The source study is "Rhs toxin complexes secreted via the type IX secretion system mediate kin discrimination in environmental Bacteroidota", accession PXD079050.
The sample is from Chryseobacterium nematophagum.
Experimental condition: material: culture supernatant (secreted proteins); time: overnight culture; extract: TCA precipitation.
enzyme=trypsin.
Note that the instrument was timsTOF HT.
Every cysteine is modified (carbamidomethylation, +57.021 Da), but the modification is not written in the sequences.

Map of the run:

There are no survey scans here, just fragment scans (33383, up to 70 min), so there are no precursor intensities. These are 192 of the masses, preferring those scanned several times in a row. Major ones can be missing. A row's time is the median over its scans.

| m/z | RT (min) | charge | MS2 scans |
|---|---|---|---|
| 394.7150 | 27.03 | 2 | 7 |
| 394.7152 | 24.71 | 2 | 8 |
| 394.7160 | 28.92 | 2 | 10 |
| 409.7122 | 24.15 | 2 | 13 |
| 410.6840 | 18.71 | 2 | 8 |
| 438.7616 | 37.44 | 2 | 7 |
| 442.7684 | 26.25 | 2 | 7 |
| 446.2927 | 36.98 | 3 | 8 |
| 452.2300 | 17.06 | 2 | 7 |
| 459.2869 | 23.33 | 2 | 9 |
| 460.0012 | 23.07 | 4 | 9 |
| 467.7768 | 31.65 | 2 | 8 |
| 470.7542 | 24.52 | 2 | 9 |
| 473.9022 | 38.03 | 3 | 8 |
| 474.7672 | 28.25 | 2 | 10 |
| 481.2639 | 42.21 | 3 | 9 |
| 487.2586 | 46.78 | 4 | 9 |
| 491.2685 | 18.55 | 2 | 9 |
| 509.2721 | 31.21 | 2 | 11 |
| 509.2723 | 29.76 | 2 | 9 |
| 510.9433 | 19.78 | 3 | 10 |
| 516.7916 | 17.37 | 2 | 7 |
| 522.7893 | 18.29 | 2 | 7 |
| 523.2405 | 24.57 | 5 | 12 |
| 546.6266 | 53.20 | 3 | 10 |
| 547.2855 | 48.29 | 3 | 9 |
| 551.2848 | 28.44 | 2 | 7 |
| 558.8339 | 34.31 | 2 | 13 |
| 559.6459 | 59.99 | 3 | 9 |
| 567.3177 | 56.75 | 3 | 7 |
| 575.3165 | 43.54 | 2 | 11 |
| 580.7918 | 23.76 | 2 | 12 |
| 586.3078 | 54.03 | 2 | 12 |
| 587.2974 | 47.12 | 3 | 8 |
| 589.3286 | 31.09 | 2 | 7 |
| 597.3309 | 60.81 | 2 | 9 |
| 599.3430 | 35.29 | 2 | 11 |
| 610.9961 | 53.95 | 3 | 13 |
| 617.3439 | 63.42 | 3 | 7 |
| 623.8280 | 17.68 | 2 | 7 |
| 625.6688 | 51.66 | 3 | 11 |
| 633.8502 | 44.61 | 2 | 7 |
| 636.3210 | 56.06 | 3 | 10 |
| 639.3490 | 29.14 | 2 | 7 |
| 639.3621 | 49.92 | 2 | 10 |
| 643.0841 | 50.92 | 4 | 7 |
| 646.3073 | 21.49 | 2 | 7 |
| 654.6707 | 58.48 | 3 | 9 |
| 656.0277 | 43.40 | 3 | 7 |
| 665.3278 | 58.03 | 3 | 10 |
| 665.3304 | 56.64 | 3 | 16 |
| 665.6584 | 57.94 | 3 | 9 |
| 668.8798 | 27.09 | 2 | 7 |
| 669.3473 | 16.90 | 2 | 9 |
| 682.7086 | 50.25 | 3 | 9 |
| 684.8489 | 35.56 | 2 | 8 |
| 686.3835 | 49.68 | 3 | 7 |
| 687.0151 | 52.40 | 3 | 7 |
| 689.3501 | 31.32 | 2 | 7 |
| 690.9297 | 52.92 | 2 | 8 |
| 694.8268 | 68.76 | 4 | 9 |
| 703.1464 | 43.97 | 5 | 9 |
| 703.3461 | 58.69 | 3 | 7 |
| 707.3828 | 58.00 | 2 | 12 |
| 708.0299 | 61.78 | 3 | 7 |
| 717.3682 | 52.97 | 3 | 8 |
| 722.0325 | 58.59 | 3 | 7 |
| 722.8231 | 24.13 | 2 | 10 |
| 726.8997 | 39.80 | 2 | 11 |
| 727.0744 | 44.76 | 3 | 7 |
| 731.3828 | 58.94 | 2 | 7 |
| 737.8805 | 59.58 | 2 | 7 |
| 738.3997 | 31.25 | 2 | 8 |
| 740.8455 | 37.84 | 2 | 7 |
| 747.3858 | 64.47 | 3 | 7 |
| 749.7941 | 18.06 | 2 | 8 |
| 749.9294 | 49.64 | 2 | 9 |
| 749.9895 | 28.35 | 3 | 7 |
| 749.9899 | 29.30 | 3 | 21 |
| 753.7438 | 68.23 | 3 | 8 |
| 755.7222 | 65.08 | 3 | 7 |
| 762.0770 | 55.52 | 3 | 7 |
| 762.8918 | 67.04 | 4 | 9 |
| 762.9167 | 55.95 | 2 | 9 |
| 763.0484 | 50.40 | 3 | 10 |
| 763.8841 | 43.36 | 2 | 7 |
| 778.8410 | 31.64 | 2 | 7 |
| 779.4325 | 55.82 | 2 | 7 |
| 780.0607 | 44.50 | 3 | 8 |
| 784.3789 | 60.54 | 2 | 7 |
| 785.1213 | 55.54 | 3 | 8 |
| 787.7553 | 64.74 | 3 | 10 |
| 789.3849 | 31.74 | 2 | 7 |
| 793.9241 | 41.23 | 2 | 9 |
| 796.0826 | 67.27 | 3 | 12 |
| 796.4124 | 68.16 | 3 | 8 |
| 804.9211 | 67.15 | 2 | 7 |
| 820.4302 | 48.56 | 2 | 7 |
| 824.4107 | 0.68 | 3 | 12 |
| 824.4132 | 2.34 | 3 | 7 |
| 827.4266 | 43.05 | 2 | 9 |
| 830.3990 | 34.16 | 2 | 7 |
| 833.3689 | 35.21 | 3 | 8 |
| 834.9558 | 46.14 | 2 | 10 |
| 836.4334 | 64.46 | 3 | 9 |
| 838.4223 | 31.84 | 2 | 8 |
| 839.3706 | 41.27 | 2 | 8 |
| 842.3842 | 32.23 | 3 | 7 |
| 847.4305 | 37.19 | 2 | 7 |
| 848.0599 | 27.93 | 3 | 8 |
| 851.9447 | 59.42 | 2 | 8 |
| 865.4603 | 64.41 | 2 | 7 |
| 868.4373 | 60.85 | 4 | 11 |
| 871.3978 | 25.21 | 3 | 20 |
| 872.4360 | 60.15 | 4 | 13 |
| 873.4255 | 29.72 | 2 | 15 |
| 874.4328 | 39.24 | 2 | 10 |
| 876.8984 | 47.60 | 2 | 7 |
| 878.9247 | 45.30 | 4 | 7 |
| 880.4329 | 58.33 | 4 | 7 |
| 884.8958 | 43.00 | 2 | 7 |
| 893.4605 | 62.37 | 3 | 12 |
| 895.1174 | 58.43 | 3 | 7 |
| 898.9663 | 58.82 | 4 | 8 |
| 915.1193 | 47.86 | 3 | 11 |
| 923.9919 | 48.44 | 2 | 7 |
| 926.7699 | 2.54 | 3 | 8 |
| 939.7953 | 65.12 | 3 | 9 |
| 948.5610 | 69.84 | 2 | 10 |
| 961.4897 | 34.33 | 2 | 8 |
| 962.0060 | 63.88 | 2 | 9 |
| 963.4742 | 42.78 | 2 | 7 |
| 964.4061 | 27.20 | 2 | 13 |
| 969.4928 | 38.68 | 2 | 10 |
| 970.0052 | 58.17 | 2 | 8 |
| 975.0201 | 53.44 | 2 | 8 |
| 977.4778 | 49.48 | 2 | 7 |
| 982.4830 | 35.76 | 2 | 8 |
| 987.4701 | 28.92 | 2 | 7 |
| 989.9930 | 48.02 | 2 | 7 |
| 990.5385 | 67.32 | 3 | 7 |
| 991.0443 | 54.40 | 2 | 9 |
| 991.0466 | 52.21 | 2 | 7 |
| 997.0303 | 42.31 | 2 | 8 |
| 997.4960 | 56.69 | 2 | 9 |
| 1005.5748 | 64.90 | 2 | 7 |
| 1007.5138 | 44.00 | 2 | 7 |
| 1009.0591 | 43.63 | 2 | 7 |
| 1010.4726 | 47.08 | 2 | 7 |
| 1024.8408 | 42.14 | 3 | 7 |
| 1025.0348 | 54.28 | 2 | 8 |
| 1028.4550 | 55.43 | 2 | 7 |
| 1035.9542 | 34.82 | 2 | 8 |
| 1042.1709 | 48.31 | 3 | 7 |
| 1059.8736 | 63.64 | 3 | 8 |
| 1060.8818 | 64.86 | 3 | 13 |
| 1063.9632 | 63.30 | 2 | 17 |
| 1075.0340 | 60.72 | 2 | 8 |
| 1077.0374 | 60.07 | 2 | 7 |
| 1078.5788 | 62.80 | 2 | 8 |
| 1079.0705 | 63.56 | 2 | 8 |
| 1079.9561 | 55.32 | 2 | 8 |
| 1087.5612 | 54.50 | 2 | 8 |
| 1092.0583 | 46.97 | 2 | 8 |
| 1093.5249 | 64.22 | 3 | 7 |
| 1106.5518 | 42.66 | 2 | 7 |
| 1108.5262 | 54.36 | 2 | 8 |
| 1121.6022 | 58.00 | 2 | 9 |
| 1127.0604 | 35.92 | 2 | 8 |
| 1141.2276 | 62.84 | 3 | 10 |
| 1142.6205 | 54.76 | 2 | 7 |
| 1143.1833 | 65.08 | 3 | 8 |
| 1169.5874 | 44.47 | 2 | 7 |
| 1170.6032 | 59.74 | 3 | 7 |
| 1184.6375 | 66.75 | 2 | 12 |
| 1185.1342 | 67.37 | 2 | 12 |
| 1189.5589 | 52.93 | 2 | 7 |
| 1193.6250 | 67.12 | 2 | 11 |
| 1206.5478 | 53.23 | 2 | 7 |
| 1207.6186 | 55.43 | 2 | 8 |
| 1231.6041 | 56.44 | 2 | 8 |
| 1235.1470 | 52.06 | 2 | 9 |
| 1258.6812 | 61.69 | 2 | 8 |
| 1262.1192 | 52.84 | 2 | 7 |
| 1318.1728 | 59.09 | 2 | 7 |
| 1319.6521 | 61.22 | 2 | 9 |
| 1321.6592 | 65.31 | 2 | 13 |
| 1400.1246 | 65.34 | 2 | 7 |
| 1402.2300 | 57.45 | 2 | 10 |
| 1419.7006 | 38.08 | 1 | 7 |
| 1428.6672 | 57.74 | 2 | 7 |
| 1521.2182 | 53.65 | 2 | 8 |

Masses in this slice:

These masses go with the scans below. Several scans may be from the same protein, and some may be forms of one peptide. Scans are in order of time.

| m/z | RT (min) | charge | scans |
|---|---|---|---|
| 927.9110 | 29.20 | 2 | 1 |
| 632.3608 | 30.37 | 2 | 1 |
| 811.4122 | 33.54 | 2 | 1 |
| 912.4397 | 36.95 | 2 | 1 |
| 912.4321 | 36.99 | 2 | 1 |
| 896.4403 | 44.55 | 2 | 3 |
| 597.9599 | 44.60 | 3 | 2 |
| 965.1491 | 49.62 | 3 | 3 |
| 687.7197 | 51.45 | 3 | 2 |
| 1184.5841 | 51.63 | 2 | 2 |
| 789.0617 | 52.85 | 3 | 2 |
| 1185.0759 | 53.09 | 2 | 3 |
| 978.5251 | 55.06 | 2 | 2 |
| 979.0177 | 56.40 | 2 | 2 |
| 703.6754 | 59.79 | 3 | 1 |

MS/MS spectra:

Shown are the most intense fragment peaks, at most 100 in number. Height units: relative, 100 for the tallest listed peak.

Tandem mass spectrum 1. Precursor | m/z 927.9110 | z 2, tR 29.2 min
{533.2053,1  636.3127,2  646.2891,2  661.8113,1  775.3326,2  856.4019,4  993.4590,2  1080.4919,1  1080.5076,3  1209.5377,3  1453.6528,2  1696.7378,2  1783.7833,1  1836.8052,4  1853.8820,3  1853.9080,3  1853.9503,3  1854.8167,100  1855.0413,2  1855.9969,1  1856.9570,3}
Fragment assignments: 636.3127 is y6, 856.4019 is y8, 993.4590 is y9, 1080.4919 is y10, 1209.5377 is y11, 661.8113 is y12 2+, 1453.6528 is y13, 1696.7378 is y15, 1783.7833 is y16, 533.2053 is b5, 646.2891 is b6, 775.3326 is b7, 1854.8167 is prec
Likeliest peptide: ASQDMIESHGYGMSSVR (99%)

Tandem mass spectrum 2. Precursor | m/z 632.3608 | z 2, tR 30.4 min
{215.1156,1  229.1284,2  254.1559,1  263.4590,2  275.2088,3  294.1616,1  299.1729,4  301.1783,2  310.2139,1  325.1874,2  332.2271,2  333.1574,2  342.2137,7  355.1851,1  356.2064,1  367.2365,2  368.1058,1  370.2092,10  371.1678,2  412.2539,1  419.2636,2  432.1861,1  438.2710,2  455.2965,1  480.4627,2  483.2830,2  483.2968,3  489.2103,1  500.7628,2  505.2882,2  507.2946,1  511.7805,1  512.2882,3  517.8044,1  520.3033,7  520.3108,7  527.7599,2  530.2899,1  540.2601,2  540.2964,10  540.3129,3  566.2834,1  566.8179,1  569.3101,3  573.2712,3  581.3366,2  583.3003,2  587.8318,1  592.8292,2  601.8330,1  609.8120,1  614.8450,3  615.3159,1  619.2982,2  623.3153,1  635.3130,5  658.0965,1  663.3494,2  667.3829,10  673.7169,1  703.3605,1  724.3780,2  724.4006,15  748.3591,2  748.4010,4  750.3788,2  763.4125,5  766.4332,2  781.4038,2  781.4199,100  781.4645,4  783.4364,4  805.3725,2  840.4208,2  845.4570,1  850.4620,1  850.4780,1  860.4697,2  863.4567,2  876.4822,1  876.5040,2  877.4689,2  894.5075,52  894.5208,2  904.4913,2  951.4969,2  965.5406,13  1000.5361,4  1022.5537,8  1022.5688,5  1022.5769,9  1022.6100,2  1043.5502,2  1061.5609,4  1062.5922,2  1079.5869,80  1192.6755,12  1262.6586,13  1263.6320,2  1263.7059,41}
Fragment assignments: 275.2088 is y2, 332.2271 is y3, 419.2636 is y4, 520.3108 is y5, 667.3829 is y6, 724.4006 is y7, 781.4199 is y8, 894.5075 is y9, 965.5406 is y10, 483.2830 is y10 2+, 1022.5688 is y11, 511.7805 is y11 2+, 1079.5869 is y12, 540.2964 is y12 2+, 1192.6755 is y13, 299.1729 is b4, 370.2092 is b5, 483.2968 is b6, 540.3129 is b7, 845.4570 is b10, 763.4125 is y8-H2O, 876.5040 is y9-H2O, 877.4689 is y9-NH3, 1061.5609 is y12-H2O, 587.8318 is y13-H2O 2+, 342.2137 is a5, 455.2965 is a6, 1263.7059 is prec
Likeliest peptide: ALGGALGGFTSGKK (99%)

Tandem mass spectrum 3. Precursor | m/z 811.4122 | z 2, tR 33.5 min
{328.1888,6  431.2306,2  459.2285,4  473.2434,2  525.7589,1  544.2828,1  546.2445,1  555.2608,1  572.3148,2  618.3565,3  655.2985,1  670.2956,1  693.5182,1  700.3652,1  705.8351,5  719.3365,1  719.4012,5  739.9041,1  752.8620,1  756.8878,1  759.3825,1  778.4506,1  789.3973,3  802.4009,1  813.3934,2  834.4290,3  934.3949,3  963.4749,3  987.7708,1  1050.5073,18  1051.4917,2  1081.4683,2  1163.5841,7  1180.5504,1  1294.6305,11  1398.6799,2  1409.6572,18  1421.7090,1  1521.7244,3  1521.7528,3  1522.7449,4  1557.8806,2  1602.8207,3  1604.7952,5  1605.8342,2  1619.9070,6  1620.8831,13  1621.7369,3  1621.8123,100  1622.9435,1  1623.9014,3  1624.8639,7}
Fragment assignments: 618.3565 is y5, 719.4012 is y6, 834.4290 is y7, 963.4749 is y8, 1050.5073 is y9, 525.7589 is y9 2+, 1163.5841 is y10, 1294.6305 is y11, 1409.6572 is y12, 1522.7449 is y13, 328.1888 is b3, 459.2285 is b4, 572.3148 is b5, 473.2434 is y8-H2O 2+, 752.8620 is y13-H2O 2+, 431.2306 is a4, 802.4009 is prec-H2O 2+, 1621.8123 is prec
Likeliest peptide: VIDMISEDTSLRDK (99%)

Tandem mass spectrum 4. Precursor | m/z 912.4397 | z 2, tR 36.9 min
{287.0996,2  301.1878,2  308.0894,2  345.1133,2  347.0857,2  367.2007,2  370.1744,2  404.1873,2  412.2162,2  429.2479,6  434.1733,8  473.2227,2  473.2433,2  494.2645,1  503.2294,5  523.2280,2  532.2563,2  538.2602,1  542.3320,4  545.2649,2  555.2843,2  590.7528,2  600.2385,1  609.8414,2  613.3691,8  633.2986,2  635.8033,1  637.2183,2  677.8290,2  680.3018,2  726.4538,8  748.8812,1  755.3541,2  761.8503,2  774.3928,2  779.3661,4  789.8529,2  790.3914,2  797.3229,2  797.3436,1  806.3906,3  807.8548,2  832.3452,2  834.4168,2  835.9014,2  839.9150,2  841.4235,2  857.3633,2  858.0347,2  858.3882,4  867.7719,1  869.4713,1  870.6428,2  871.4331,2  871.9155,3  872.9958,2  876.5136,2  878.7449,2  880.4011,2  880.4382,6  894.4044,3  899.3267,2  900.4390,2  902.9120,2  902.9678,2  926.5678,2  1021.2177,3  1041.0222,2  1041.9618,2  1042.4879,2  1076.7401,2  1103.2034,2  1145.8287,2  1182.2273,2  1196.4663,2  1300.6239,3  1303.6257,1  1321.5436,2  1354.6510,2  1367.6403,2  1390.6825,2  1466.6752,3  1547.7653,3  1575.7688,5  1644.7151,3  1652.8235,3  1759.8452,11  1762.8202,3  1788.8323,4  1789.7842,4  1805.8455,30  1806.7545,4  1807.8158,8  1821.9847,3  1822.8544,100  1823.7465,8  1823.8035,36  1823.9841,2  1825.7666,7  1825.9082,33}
Fragment assignments: 301.1878 is y3, 429.2479 is y4, 542.3320 is y5, 613.3691 is y6, 726.4538 is y7, 926.5678 is y9, 1390.6825 is y13, 1575.7688 is y15, 434.1733 is b4, 412.2162 is y4-NH3, 370.1744 is b4-CH4SO, 880.4382 is prec-CH4SO 2+
Likeliest peptide: M(+15.99)TNASDDM(+15.99)SLLAIQGPK (90%)

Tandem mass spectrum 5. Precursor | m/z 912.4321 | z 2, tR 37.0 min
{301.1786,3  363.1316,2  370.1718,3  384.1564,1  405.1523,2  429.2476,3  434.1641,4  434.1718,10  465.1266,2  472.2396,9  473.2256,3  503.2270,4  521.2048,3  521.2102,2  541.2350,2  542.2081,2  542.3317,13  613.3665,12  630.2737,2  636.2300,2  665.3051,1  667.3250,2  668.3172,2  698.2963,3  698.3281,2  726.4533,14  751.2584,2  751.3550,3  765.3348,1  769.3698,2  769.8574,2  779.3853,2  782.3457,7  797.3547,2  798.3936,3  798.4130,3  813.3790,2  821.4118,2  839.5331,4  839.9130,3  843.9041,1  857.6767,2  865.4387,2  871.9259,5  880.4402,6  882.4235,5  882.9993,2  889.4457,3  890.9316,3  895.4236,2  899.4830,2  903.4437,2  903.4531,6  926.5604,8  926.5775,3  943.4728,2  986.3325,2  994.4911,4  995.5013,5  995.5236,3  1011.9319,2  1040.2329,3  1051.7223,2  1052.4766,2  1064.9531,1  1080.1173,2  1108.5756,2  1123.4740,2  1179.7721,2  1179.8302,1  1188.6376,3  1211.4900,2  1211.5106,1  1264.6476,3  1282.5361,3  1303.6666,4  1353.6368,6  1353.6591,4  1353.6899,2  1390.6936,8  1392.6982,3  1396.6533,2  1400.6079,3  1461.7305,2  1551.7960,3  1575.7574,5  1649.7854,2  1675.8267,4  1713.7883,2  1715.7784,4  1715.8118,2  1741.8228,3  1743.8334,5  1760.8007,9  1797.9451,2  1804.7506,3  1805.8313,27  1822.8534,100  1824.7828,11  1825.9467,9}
The same precursor as scan 4 and at about the same time. Shared peaks include scan 4's b4, y4, y5, y6, y7, y9, y13 and y15.
Fragment assignments: 429.2476 is y4, 542.3317 is y5, 613.3665 is y6, 726.4533 is y7, 839.5331 is y8, 926.5604 is y9, 1188.6376 is y11, 1303.6666 is y12, 1390.6936 is y13, 1461.7305 is y14, 1575.7574 is y15, 363.1316 is b3, 434.1718 is b4, 521.2048 is b5, 636.2300 is b6, 751.2584 is b7, 1211.4900 is b11, 1282.5361 is b12, 779.3853 is y15-H2O 2+, 370.1718 is b4-CH4SO, 465.1266 is internal SDDM(+15.99)
Likeliest peptide: M(+15.99)TNASDDM(+15.99)SLLAIQGPK (99%)

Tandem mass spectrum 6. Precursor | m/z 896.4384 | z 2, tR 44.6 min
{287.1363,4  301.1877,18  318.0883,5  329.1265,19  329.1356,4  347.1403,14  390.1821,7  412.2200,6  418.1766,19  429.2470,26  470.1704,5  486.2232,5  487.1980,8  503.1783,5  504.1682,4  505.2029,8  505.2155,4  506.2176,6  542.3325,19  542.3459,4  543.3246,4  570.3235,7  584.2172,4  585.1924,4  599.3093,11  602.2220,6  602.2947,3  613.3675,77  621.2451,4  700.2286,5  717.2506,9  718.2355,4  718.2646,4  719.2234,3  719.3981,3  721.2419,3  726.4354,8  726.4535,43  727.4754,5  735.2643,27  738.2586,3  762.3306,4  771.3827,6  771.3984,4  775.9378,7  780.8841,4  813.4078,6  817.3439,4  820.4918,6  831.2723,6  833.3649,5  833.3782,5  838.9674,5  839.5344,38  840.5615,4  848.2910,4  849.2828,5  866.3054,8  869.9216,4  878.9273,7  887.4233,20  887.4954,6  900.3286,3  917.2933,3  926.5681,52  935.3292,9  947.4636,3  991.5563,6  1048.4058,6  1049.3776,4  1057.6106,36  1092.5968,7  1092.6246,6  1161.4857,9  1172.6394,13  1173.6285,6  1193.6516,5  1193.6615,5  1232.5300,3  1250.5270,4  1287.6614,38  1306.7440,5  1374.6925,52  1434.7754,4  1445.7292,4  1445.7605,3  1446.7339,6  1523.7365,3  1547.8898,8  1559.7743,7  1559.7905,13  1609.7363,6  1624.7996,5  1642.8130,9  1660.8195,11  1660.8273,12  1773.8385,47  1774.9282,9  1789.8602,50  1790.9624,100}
Compared with scan 5, the neutral mass is about 31.99 Da lighter. The peaks in common include that scan's y4, y5, y6, y7, y8 and y9. Shifted by that mass: that scan's b12 to 1250.5270.
Fragment assignments: 301.1877 is y3, 429.2470 is y4, 542.3325 is y5, 613.3675 is y6, 726.4535 is y7, 839.5344 is y8, 926.5681 is y9, 1057.6106 is y10, 1172.6394 is y11, 1287.6614 is y12, 1374.6925 is y13, 1445.7292 is y14, 1559.7743 is y15, 1660.8195 is y16, 347.1403 is b3, 418.1766 is b4, 505.2029 is b5, 735.2643 is b7, 866.3054 is b8, 1250.5270 is b12, 412.2200 is y4-NH3, 771.3827 is y15-H2O 2+, 1642.8130 is y16-H2O, 329.1265 is b3-H2O, 487.1980 is b5-H2O, 602.2220 is b6-H2O, 717.2506 is b7-H2O, 718.2355 is b7-NH3, 848.2910 is b8-H2O, 849.2828 is b8-NH3, 935.3292 is b9-H2O, 1048.4058 is b10-H2O, 1161.4857 is b11-H2O, 1232.5300 is b12-H2O, 390.1821 is a4, 887.4233 is prec-H2O 2+, 287.1363 is internal TNA, 1446.7339 is y14 isotope
Likeliest peptide: MTNASDDMSLLAIQGPK (99%)

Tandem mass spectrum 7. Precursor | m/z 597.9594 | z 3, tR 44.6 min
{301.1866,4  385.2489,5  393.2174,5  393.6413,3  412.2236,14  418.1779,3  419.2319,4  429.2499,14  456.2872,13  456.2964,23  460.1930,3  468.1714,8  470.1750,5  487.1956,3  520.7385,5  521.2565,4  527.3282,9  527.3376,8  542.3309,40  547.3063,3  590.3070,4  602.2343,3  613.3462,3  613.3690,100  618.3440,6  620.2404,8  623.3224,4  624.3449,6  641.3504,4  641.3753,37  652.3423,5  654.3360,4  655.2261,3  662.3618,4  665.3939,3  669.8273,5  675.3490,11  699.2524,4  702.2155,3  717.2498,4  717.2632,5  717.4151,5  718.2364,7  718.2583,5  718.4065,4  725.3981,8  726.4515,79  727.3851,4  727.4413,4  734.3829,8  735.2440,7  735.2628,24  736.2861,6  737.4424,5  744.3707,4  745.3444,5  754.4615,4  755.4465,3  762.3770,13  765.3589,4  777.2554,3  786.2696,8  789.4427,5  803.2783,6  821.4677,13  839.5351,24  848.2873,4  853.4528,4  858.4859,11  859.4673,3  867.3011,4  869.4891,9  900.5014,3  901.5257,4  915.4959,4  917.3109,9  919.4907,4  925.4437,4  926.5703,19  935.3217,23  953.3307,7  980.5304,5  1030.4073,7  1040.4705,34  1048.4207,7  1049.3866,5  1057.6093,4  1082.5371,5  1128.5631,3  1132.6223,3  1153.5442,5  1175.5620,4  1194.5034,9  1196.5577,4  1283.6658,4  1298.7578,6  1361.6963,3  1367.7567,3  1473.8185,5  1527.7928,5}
Same neutral mass as scan 6, in a different charge state and at about the same time. The peaks in common include that scan's y3, y4, y5, y6, y7, y8, y9 and y10.
Fragment assignments: 301.1866 is y3, 429.2499 is y4, 542.3309 is y5, 613.3690 is y6, 726.4515 is y7, 839.5351 is y8, 926.5703 is y9, 1057.6093 is y10, 418.1779 is b4, 620.2404 is b6, 735.2628 is b7, 953.3307 is b9, 412.2236 is y4-NH3, 487.1956 is b5-H2O, 717.2498 is b7-H2O, 718.2364 is b7-NH3, 848.2873 is b8-H2O, 935.3217 is b9-H2O, 1048.4207 is b10-H2O, 1049.3866 is b10-NH3
Likeliest peptide: MTNASDDMSLLAIQGPK (99%)

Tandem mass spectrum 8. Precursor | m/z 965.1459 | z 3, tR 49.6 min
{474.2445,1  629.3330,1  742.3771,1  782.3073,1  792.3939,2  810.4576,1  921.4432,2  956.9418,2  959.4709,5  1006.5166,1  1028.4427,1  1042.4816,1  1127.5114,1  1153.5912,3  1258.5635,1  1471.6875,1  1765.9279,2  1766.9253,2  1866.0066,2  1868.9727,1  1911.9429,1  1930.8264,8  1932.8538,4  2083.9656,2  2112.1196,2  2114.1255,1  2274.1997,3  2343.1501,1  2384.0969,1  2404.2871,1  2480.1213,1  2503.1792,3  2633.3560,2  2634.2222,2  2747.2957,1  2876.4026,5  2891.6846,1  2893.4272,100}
Fragment assignments: 810.4576 is y6, 1766.9253 is y15, 1866.0066 is y16, 2112.1196 is y18, 2633.3560 is y22, 782.3073 is b6, 1028.4427 is b8, 1127.5114 is b9, 2083.9656 is b18, 1042.4816 is b18 2+, 2384.0969 is b20, 2634.2222 is b22, 2747.2957 is b23, 2503.1792 is b21-H2O, 959.4709 is prec-NH3 3+, 2893.4272 is prec
Likeliest peptide: MEDDKYFVVVNASNIDKDWNHILK (90%)

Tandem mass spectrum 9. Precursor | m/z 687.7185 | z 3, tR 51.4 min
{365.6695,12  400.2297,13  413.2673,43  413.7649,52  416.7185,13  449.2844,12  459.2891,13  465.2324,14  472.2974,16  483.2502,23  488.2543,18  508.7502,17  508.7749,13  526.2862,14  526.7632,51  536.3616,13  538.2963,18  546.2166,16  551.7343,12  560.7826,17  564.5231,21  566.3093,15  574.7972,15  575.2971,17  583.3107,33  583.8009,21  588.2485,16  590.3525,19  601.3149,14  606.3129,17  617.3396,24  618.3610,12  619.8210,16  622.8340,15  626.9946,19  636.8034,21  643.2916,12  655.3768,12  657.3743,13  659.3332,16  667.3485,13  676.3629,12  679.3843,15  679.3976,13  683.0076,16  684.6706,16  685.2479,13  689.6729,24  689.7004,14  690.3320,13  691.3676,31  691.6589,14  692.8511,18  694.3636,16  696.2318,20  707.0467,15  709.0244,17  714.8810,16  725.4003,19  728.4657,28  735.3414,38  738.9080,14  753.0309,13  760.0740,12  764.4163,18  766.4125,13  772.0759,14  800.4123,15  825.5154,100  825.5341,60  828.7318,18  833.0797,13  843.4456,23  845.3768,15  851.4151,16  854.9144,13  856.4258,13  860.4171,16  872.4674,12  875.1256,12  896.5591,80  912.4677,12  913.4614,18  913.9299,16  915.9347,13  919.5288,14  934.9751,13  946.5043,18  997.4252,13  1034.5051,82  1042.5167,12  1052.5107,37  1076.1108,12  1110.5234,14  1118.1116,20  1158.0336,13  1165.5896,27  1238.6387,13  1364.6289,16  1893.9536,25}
Fragment assignments: 459.2891 is y5, 728.4657 is y8, 825.5154 is y9, 413.2673 is y9 2+, 896.5591 is y10, 617.3396 is b5, 764.4163 is b6, 483.2502 is b8 2+, 1052.5107 is b9, 526.7632 is b9 2+, 1165.5896 is b10, 583.3107 is b10 2+, 667.3485 is b12 2+, 1034.5051 is b9-H2O, 574.7972 is b10-NH3 2+, 575.2971 is b10-NH3 2+ isotope
Likeliest peptide: SRPYLFSNSLAPGIVGAALK (90%)

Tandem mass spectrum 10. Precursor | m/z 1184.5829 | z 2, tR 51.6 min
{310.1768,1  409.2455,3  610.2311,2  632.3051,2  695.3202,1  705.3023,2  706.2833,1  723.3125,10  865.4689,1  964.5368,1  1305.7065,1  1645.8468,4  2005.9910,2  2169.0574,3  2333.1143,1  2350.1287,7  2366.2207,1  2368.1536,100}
Fragment assignments: 310.1768 is y2, 409.2455 is y3, 865.4689 is y7, 964.5368 is y8, 1305.7065 is y12, 1645.8468 is y15, 2005.9910 is y18, 2169.0574 is y19, 610.2311 is b5, 723.3125 is b6, 705.3023 is b6-H2O, 706.2833 is b6-NH3, 695.3202 is a6, 2368.1536 is prec
Likeliest peptide: AQYSCLPNENGGIVDDLIVYK (90%)

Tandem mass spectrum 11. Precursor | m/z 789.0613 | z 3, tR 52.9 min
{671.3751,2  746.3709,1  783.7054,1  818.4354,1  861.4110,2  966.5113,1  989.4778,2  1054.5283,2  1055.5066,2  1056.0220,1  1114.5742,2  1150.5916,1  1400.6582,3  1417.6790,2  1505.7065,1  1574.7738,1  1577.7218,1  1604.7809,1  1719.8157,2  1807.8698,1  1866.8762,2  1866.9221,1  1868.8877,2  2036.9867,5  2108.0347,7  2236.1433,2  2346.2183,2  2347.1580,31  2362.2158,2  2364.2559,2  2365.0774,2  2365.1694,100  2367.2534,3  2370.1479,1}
Fragment assignments: 671.3751 is y7, 818.4354 is y8, 1150.5916 is y11, 1505.7065 is y14, 1604.7809 is y15, 1719.8157 is y16, 1866.8762 is y17, 2036.9867 is y19, 2108.0347 is y20, 1054.5283 is y20 2+, 2236.1433 is y21, 1400.6582 is b13, 1807.8698 is b16, 2365.1694 is prec
Likeliest peptide: EKAGLFDVSHMGQFFIEGPGAK (99%)

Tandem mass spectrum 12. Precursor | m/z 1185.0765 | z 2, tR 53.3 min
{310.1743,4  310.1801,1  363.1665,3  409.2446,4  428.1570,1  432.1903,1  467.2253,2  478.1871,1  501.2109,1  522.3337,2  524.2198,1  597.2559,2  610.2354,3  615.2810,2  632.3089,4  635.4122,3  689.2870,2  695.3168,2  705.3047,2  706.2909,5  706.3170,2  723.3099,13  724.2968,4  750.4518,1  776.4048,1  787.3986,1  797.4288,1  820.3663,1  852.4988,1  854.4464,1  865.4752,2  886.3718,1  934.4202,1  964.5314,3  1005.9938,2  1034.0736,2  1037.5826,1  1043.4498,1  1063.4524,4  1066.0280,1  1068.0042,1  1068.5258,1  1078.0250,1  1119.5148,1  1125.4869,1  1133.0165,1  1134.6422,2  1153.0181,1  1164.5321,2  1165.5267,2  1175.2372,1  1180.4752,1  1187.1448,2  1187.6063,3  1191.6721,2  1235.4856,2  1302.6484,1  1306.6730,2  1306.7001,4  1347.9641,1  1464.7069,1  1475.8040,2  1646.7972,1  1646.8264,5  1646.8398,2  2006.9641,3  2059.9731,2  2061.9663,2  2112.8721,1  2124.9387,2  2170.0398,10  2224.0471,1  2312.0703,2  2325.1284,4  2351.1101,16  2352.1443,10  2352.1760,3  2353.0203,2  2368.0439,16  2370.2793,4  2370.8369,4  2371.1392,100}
Against scan 10, the neutral mass is about 0.99 Da heavier. Shared peaks include that scan's b5, b6, y2, y3, y7 and y8. Shifted by that mass: scan 10's y12 to 1306.7001, y15 to 1646.8264, y18 to 2006.9641, y19 to 2170.0398.
Fragment assignments: 310.1743 is y2, 409.2446 is y3, 522.3337 is y4, 635.4122 is y5, 750.4518 is y6, 865.4752 is y7, 964.5314 is y8, 1134.6422 is y10, 1191.6721 is y11, 1306.7001 is y12, 1646.8264 is y15, 2006.9641 is y18, 2170.0398 is y19, 363.1665 is b3, 610.2354 is b5, 723.3099 is b6, 820.3663 is b7, 934.4202 is b8, 1063.4524 is b9, 1235.4856 is b11, 2059.9731 is b19, 432.1903 is b4-H2O, 705.3047 is b6-H2O, 706.2909 is b6-NH3, 695.3168 is a6, 524.2198 is internal YSCL
Likeliest peptide: AQYSCLPNEN(+0.98)GGIVDDLIVYK (99%)

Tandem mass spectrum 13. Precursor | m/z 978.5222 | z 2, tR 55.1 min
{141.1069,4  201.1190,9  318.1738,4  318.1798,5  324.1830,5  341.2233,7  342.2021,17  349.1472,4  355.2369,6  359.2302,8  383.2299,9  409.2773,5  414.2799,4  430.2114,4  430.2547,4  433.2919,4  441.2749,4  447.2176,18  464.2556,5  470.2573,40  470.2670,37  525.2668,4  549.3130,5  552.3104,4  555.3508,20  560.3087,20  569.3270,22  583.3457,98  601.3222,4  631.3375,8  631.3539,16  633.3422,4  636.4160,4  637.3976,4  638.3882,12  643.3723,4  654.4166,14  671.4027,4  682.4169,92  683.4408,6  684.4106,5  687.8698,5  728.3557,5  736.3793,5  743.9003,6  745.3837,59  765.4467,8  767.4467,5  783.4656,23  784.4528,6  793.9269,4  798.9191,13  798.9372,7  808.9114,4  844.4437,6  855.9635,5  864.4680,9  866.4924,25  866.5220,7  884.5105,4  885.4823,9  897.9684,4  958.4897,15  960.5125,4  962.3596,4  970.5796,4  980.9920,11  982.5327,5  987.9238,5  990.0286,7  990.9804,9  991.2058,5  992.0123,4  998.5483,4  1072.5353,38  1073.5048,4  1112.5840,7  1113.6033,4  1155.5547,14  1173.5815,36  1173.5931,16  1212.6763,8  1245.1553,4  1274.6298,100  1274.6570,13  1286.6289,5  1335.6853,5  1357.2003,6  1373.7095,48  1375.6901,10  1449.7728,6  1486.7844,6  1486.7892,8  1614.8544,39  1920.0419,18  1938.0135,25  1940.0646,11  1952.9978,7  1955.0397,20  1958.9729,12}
Fragment assignments: 318.1798 is y3, 447.2176 is y4, 560.3087 is y5, 631.3375 is y6, 745.3837 is y7, 844.4437 is y8, 958.4897 is y9, 1072.5353 is y10, 1173.5815 is y11, 1274.6298 is y12, 1373.7095 is y13, 1486.7844 is y14, 743.9003 is y14 2+, 1614.8544 is y15, 864.4680 is y16 2+, 342.2021 is b3, 470.2573 is b4, 583.3457 is b5, 682.4169 is b6, 783.4656 is b7, 884.5105 is b8, 998.5483 is b9, 1112.5840 is b10, 728.3557 is y7-NH3, 1155.5547 is y11-H2O, 798.9191 is y15-H2O 2+, 855.9635 is y16-NH3 2+, 765.4467 is b7-H2O, 866.4924 is b8-H2O, 555.3508 is a5, 654.4166 is a6
Likeliest peptide: DLLQLVTTNNVNALENGK (99%)

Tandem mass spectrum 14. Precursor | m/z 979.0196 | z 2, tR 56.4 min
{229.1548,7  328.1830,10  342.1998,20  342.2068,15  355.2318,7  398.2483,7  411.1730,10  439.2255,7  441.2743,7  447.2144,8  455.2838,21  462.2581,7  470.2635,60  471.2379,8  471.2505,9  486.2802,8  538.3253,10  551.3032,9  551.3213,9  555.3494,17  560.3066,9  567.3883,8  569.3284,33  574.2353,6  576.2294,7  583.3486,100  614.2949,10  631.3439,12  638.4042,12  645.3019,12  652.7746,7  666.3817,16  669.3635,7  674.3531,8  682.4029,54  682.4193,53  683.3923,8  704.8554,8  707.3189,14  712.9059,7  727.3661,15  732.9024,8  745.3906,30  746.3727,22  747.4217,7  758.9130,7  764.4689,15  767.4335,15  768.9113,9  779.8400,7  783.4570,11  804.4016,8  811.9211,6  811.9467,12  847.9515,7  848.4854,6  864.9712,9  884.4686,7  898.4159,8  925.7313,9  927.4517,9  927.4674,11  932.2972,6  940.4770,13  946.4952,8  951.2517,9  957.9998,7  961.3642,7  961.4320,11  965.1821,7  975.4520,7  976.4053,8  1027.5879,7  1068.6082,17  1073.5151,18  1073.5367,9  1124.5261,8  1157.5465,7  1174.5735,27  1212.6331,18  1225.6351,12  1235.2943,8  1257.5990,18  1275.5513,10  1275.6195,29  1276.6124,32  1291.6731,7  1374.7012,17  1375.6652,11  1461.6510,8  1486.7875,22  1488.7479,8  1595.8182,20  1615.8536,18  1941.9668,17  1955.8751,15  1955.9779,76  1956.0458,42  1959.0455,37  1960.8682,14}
Against scan 13, this peptide measures about 0.99 Da heavier. The peaks in common include scan 13's b3, b4, b5, b6, b7, y4, y5 and y6. Moved by the same mass: that scan's y7 to 746.3727, y10 to 1073.5151, y11 to 1174.5735, y12 to 1275.6195, y13 to 1374.7012.
Fragment assignments: 447.2144 is y4, 560.3066 is y5, 631.3439 is y6, 746.3727 is y7, 1073.5151 is y10, 1174.5735 is y11, 1275.6195 is y12, 1374.7012 is y13, 1615.8536 is y15, 864.9712 is y16 2+, 342.1998 is b3, 470.2635 is b4, 583.3486 is b5, 682.4193 is b6, 783.4570 is b7, 471.2379 is y9-H2O 2+, 1157.5465 is y11-NH3, 1257.5990 is y12-H2O, 555.3494 is a5, 1276.6124 is y12 isotope
Likeliest peptide: DLLQLVTTNNVN(+0.98)ALENGK (55%); else DLLQLVTTNN(+0.98)VNALENGK (30%); else DLLQLVTTN(+0.98)NVNALENGK (10%)
The peaks do not settle the modification site.

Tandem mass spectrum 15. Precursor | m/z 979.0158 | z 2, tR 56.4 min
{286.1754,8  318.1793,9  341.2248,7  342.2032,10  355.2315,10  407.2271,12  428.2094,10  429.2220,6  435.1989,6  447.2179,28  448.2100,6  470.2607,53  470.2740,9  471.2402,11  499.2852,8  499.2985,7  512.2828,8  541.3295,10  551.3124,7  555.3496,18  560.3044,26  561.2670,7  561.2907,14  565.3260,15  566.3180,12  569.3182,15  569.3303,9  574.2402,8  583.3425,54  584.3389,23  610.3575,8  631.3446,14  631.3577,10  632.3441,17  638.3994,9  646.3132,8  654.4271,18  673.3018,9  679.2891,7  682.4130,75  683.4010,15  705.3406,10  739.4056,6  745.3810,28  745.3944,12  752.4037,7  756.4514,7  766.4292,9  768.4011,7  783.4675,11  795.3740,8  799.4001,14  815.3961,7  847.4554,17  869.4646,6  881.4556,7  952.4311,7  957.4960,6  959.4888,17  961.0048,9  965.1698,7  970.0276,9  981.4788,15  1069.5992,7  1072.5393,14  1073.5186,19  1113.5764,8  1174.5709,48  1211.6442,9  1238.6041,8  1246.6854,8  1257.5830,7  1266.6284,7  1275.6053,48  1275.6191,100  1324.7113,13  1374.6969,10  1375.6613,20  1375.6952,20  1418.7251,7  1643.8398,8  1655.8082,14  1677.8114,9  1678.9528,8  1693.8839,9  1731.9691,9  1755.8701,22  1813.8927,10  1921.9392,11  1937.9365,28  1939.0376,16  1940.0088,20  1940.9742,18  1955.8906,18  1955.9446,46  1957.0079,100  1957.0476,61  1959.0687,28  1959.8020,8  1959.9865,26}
Against scan 13, the neutral mass is about 0.99 Da heavier. Shared peaks include scan 13's b5, b6, b7, y3, y4, y5, y6 and y7. Moved by the same mass: that scan's b10 to 1113.5764, y9 to 959.4888, y10 to 1073.5186, y11 to 1174.5709, y12 to 1275.6191.
Fragment assignments: 318.1793 is y3, 447.2179 is y4, 560.3044 is y5, 631.3446 is y6, 745.3810 is y7, 959.4888 is y9, 1073.5186 is y10, 1174.5709 is y11, 1275.6191 is y12, 1374.6969 is y13, 342.2032 is b3, 470.2607 is b4, 583.3425 is b5, 682.4130 is b6, 783.4675 is b7, 1113.5764 is b10, 471.2402 is y9-H2O 2+, 1257.5830 is y12-H2O, 799.4001 is y15-H2O 2+, 565.3260 is b5-H2O, 566.3180 is b5-NH3, 766.4292 is b7-NH3, 555.3496 is a5, 970.0276 is prec-H2O 2+, 355.2315 is internal LLQ
Likeliest peptide: DLLQLVTTNN(+0.98)VNALENGK (95%)

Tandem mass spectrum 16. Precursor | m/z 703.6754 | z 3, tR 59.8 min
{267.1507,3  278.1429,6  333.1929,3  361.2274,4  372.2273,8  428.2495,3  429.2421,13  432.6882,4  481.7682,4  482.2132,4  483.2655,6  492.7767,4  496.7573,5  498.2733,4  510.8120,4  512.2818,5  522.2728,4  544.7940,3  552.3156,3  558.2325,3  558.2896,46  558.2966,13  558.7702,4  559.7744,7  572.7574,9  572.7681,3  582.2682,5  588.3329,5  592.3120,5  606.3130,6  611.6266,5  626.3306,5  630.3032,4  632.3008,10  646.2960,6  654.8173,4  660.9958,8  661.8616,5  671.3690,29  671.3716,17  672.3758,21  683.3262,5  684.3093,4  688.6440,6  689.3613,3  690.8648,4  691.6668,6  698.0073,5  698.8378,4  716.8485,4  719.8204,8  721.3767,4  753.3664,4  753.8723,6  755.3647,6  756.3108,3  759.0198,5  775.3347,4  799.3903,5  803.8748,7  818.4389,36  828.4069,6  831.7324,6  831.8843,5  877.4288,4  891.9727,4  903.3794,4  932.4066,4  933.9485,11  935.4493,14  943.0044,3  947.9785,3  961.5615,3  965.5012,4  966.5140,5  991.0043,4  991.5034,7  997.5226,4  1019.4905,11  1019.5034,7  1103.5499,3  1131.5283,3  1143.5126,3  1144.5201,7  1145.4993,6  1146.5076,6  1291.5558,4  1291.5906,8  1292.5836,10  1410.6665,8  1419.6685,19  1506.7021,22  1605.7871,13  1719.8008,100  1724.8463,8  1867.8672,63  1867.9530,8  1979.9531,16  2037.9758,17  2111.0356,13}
Against scan 11, the neutral mass is about 256.16 Da lighter. The peaks in common include scan 11's y7 and y8. Shifted by that mass: that scan's b13 to 1144.5201 (b11 here).
Fragment assignments: 372.2273 is y4, 429.2421 is y5, 558.2896 is y6, 671.3716 is y7, 818.4389 is y8, 965.5012 is y9, 483.2655 is y9 2+, 1419.6685 is y13, 1506.7021 is y14, 1605.7871 is y15, 1867.8672 is y17, 2037.9758 is y19, 1019.4905 is y19 2+, 1144.5201 is b11, 572.7574 is b11 2+, 1291.5906 is b12, 646.2960 is b12 2+, 719.8204 is b13 2+, 831.8843 is b15-H2O 2+, 1719.8008 is b16-H2O, 698.0073 is prec-NH3 3+, 1292.5836 is b12 isotope
Likeliest peptide: AGLFDVSHMGQ(+0.98)FFIEGPGAK (85%); else none of these (15%)

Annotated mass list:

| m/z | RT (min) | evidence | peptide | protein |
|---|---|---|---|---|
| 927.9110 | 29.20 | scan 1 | ASQDMIESHGYGMSSVR | kbl |
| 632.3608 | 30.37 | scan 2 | ALGGALGGFTSGKK | kbl |
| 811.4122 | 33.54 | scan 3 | VIDMISEDTSLRDK | kbl |
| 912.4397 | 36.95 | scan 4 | M(+15.99)TNASDDM(+15.99)SLLAIQGPK | gcvT |
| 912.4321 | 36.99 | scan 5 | M(+15.99)TNASDDM(+15.99)SLLAIQGPK | gcvT |
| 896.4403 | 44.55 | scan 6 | MTNASDDMSLLAIQGPK | gcvT |
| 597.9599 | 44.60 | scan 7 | MTNASDDMSLLAIQGPK | gcvT |
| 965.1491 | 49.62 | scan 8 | MEDDKYFVVVNASNIDKDWNHILK | gcvT |
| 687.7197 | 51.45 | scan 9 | SRPYLFSNSLAPGIVGAALK | kbl |
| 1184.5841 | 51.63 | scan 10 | AQYSCLPNENGGIVDDLIVYK | gcvT |
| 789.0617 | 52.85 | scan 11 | EKAGLFDVSHMGQFFIEGPGAK | gcvT |
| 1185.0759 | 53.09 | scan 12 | AQYSCLPNEN(+0.98)GGIVDDLIVYK | gcvT |
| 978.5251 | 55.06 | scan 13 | DLLQLVTTNNVNALENGK | gcvT |
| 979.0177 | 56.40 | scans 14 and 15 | DLLQLVTTNN(+0.98)VNALENGK | gcvT |
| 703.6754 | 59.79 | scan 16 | AGLFDVSHMGQ(+0.98)FFIEGPGAK | gcvT |

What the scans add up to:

- Scans 1, 2, 3 and 9: 4 peptides of 2-amino-3-ketobutyrate coenzyme A ligase (kbl, A0A3M7L751). These scans cover residues 64-80, 245-258 and 268-301 of its 398 residues.
- Scans 4, 5, 6, 7, 8, 10, 11, 12, 13, 14, 15 and 16: 6 peptides of Aminomethyltransferase (gcvT, A0A3M7LE30). These scans cover residues 41-125 and 133-149 of its 358 residues.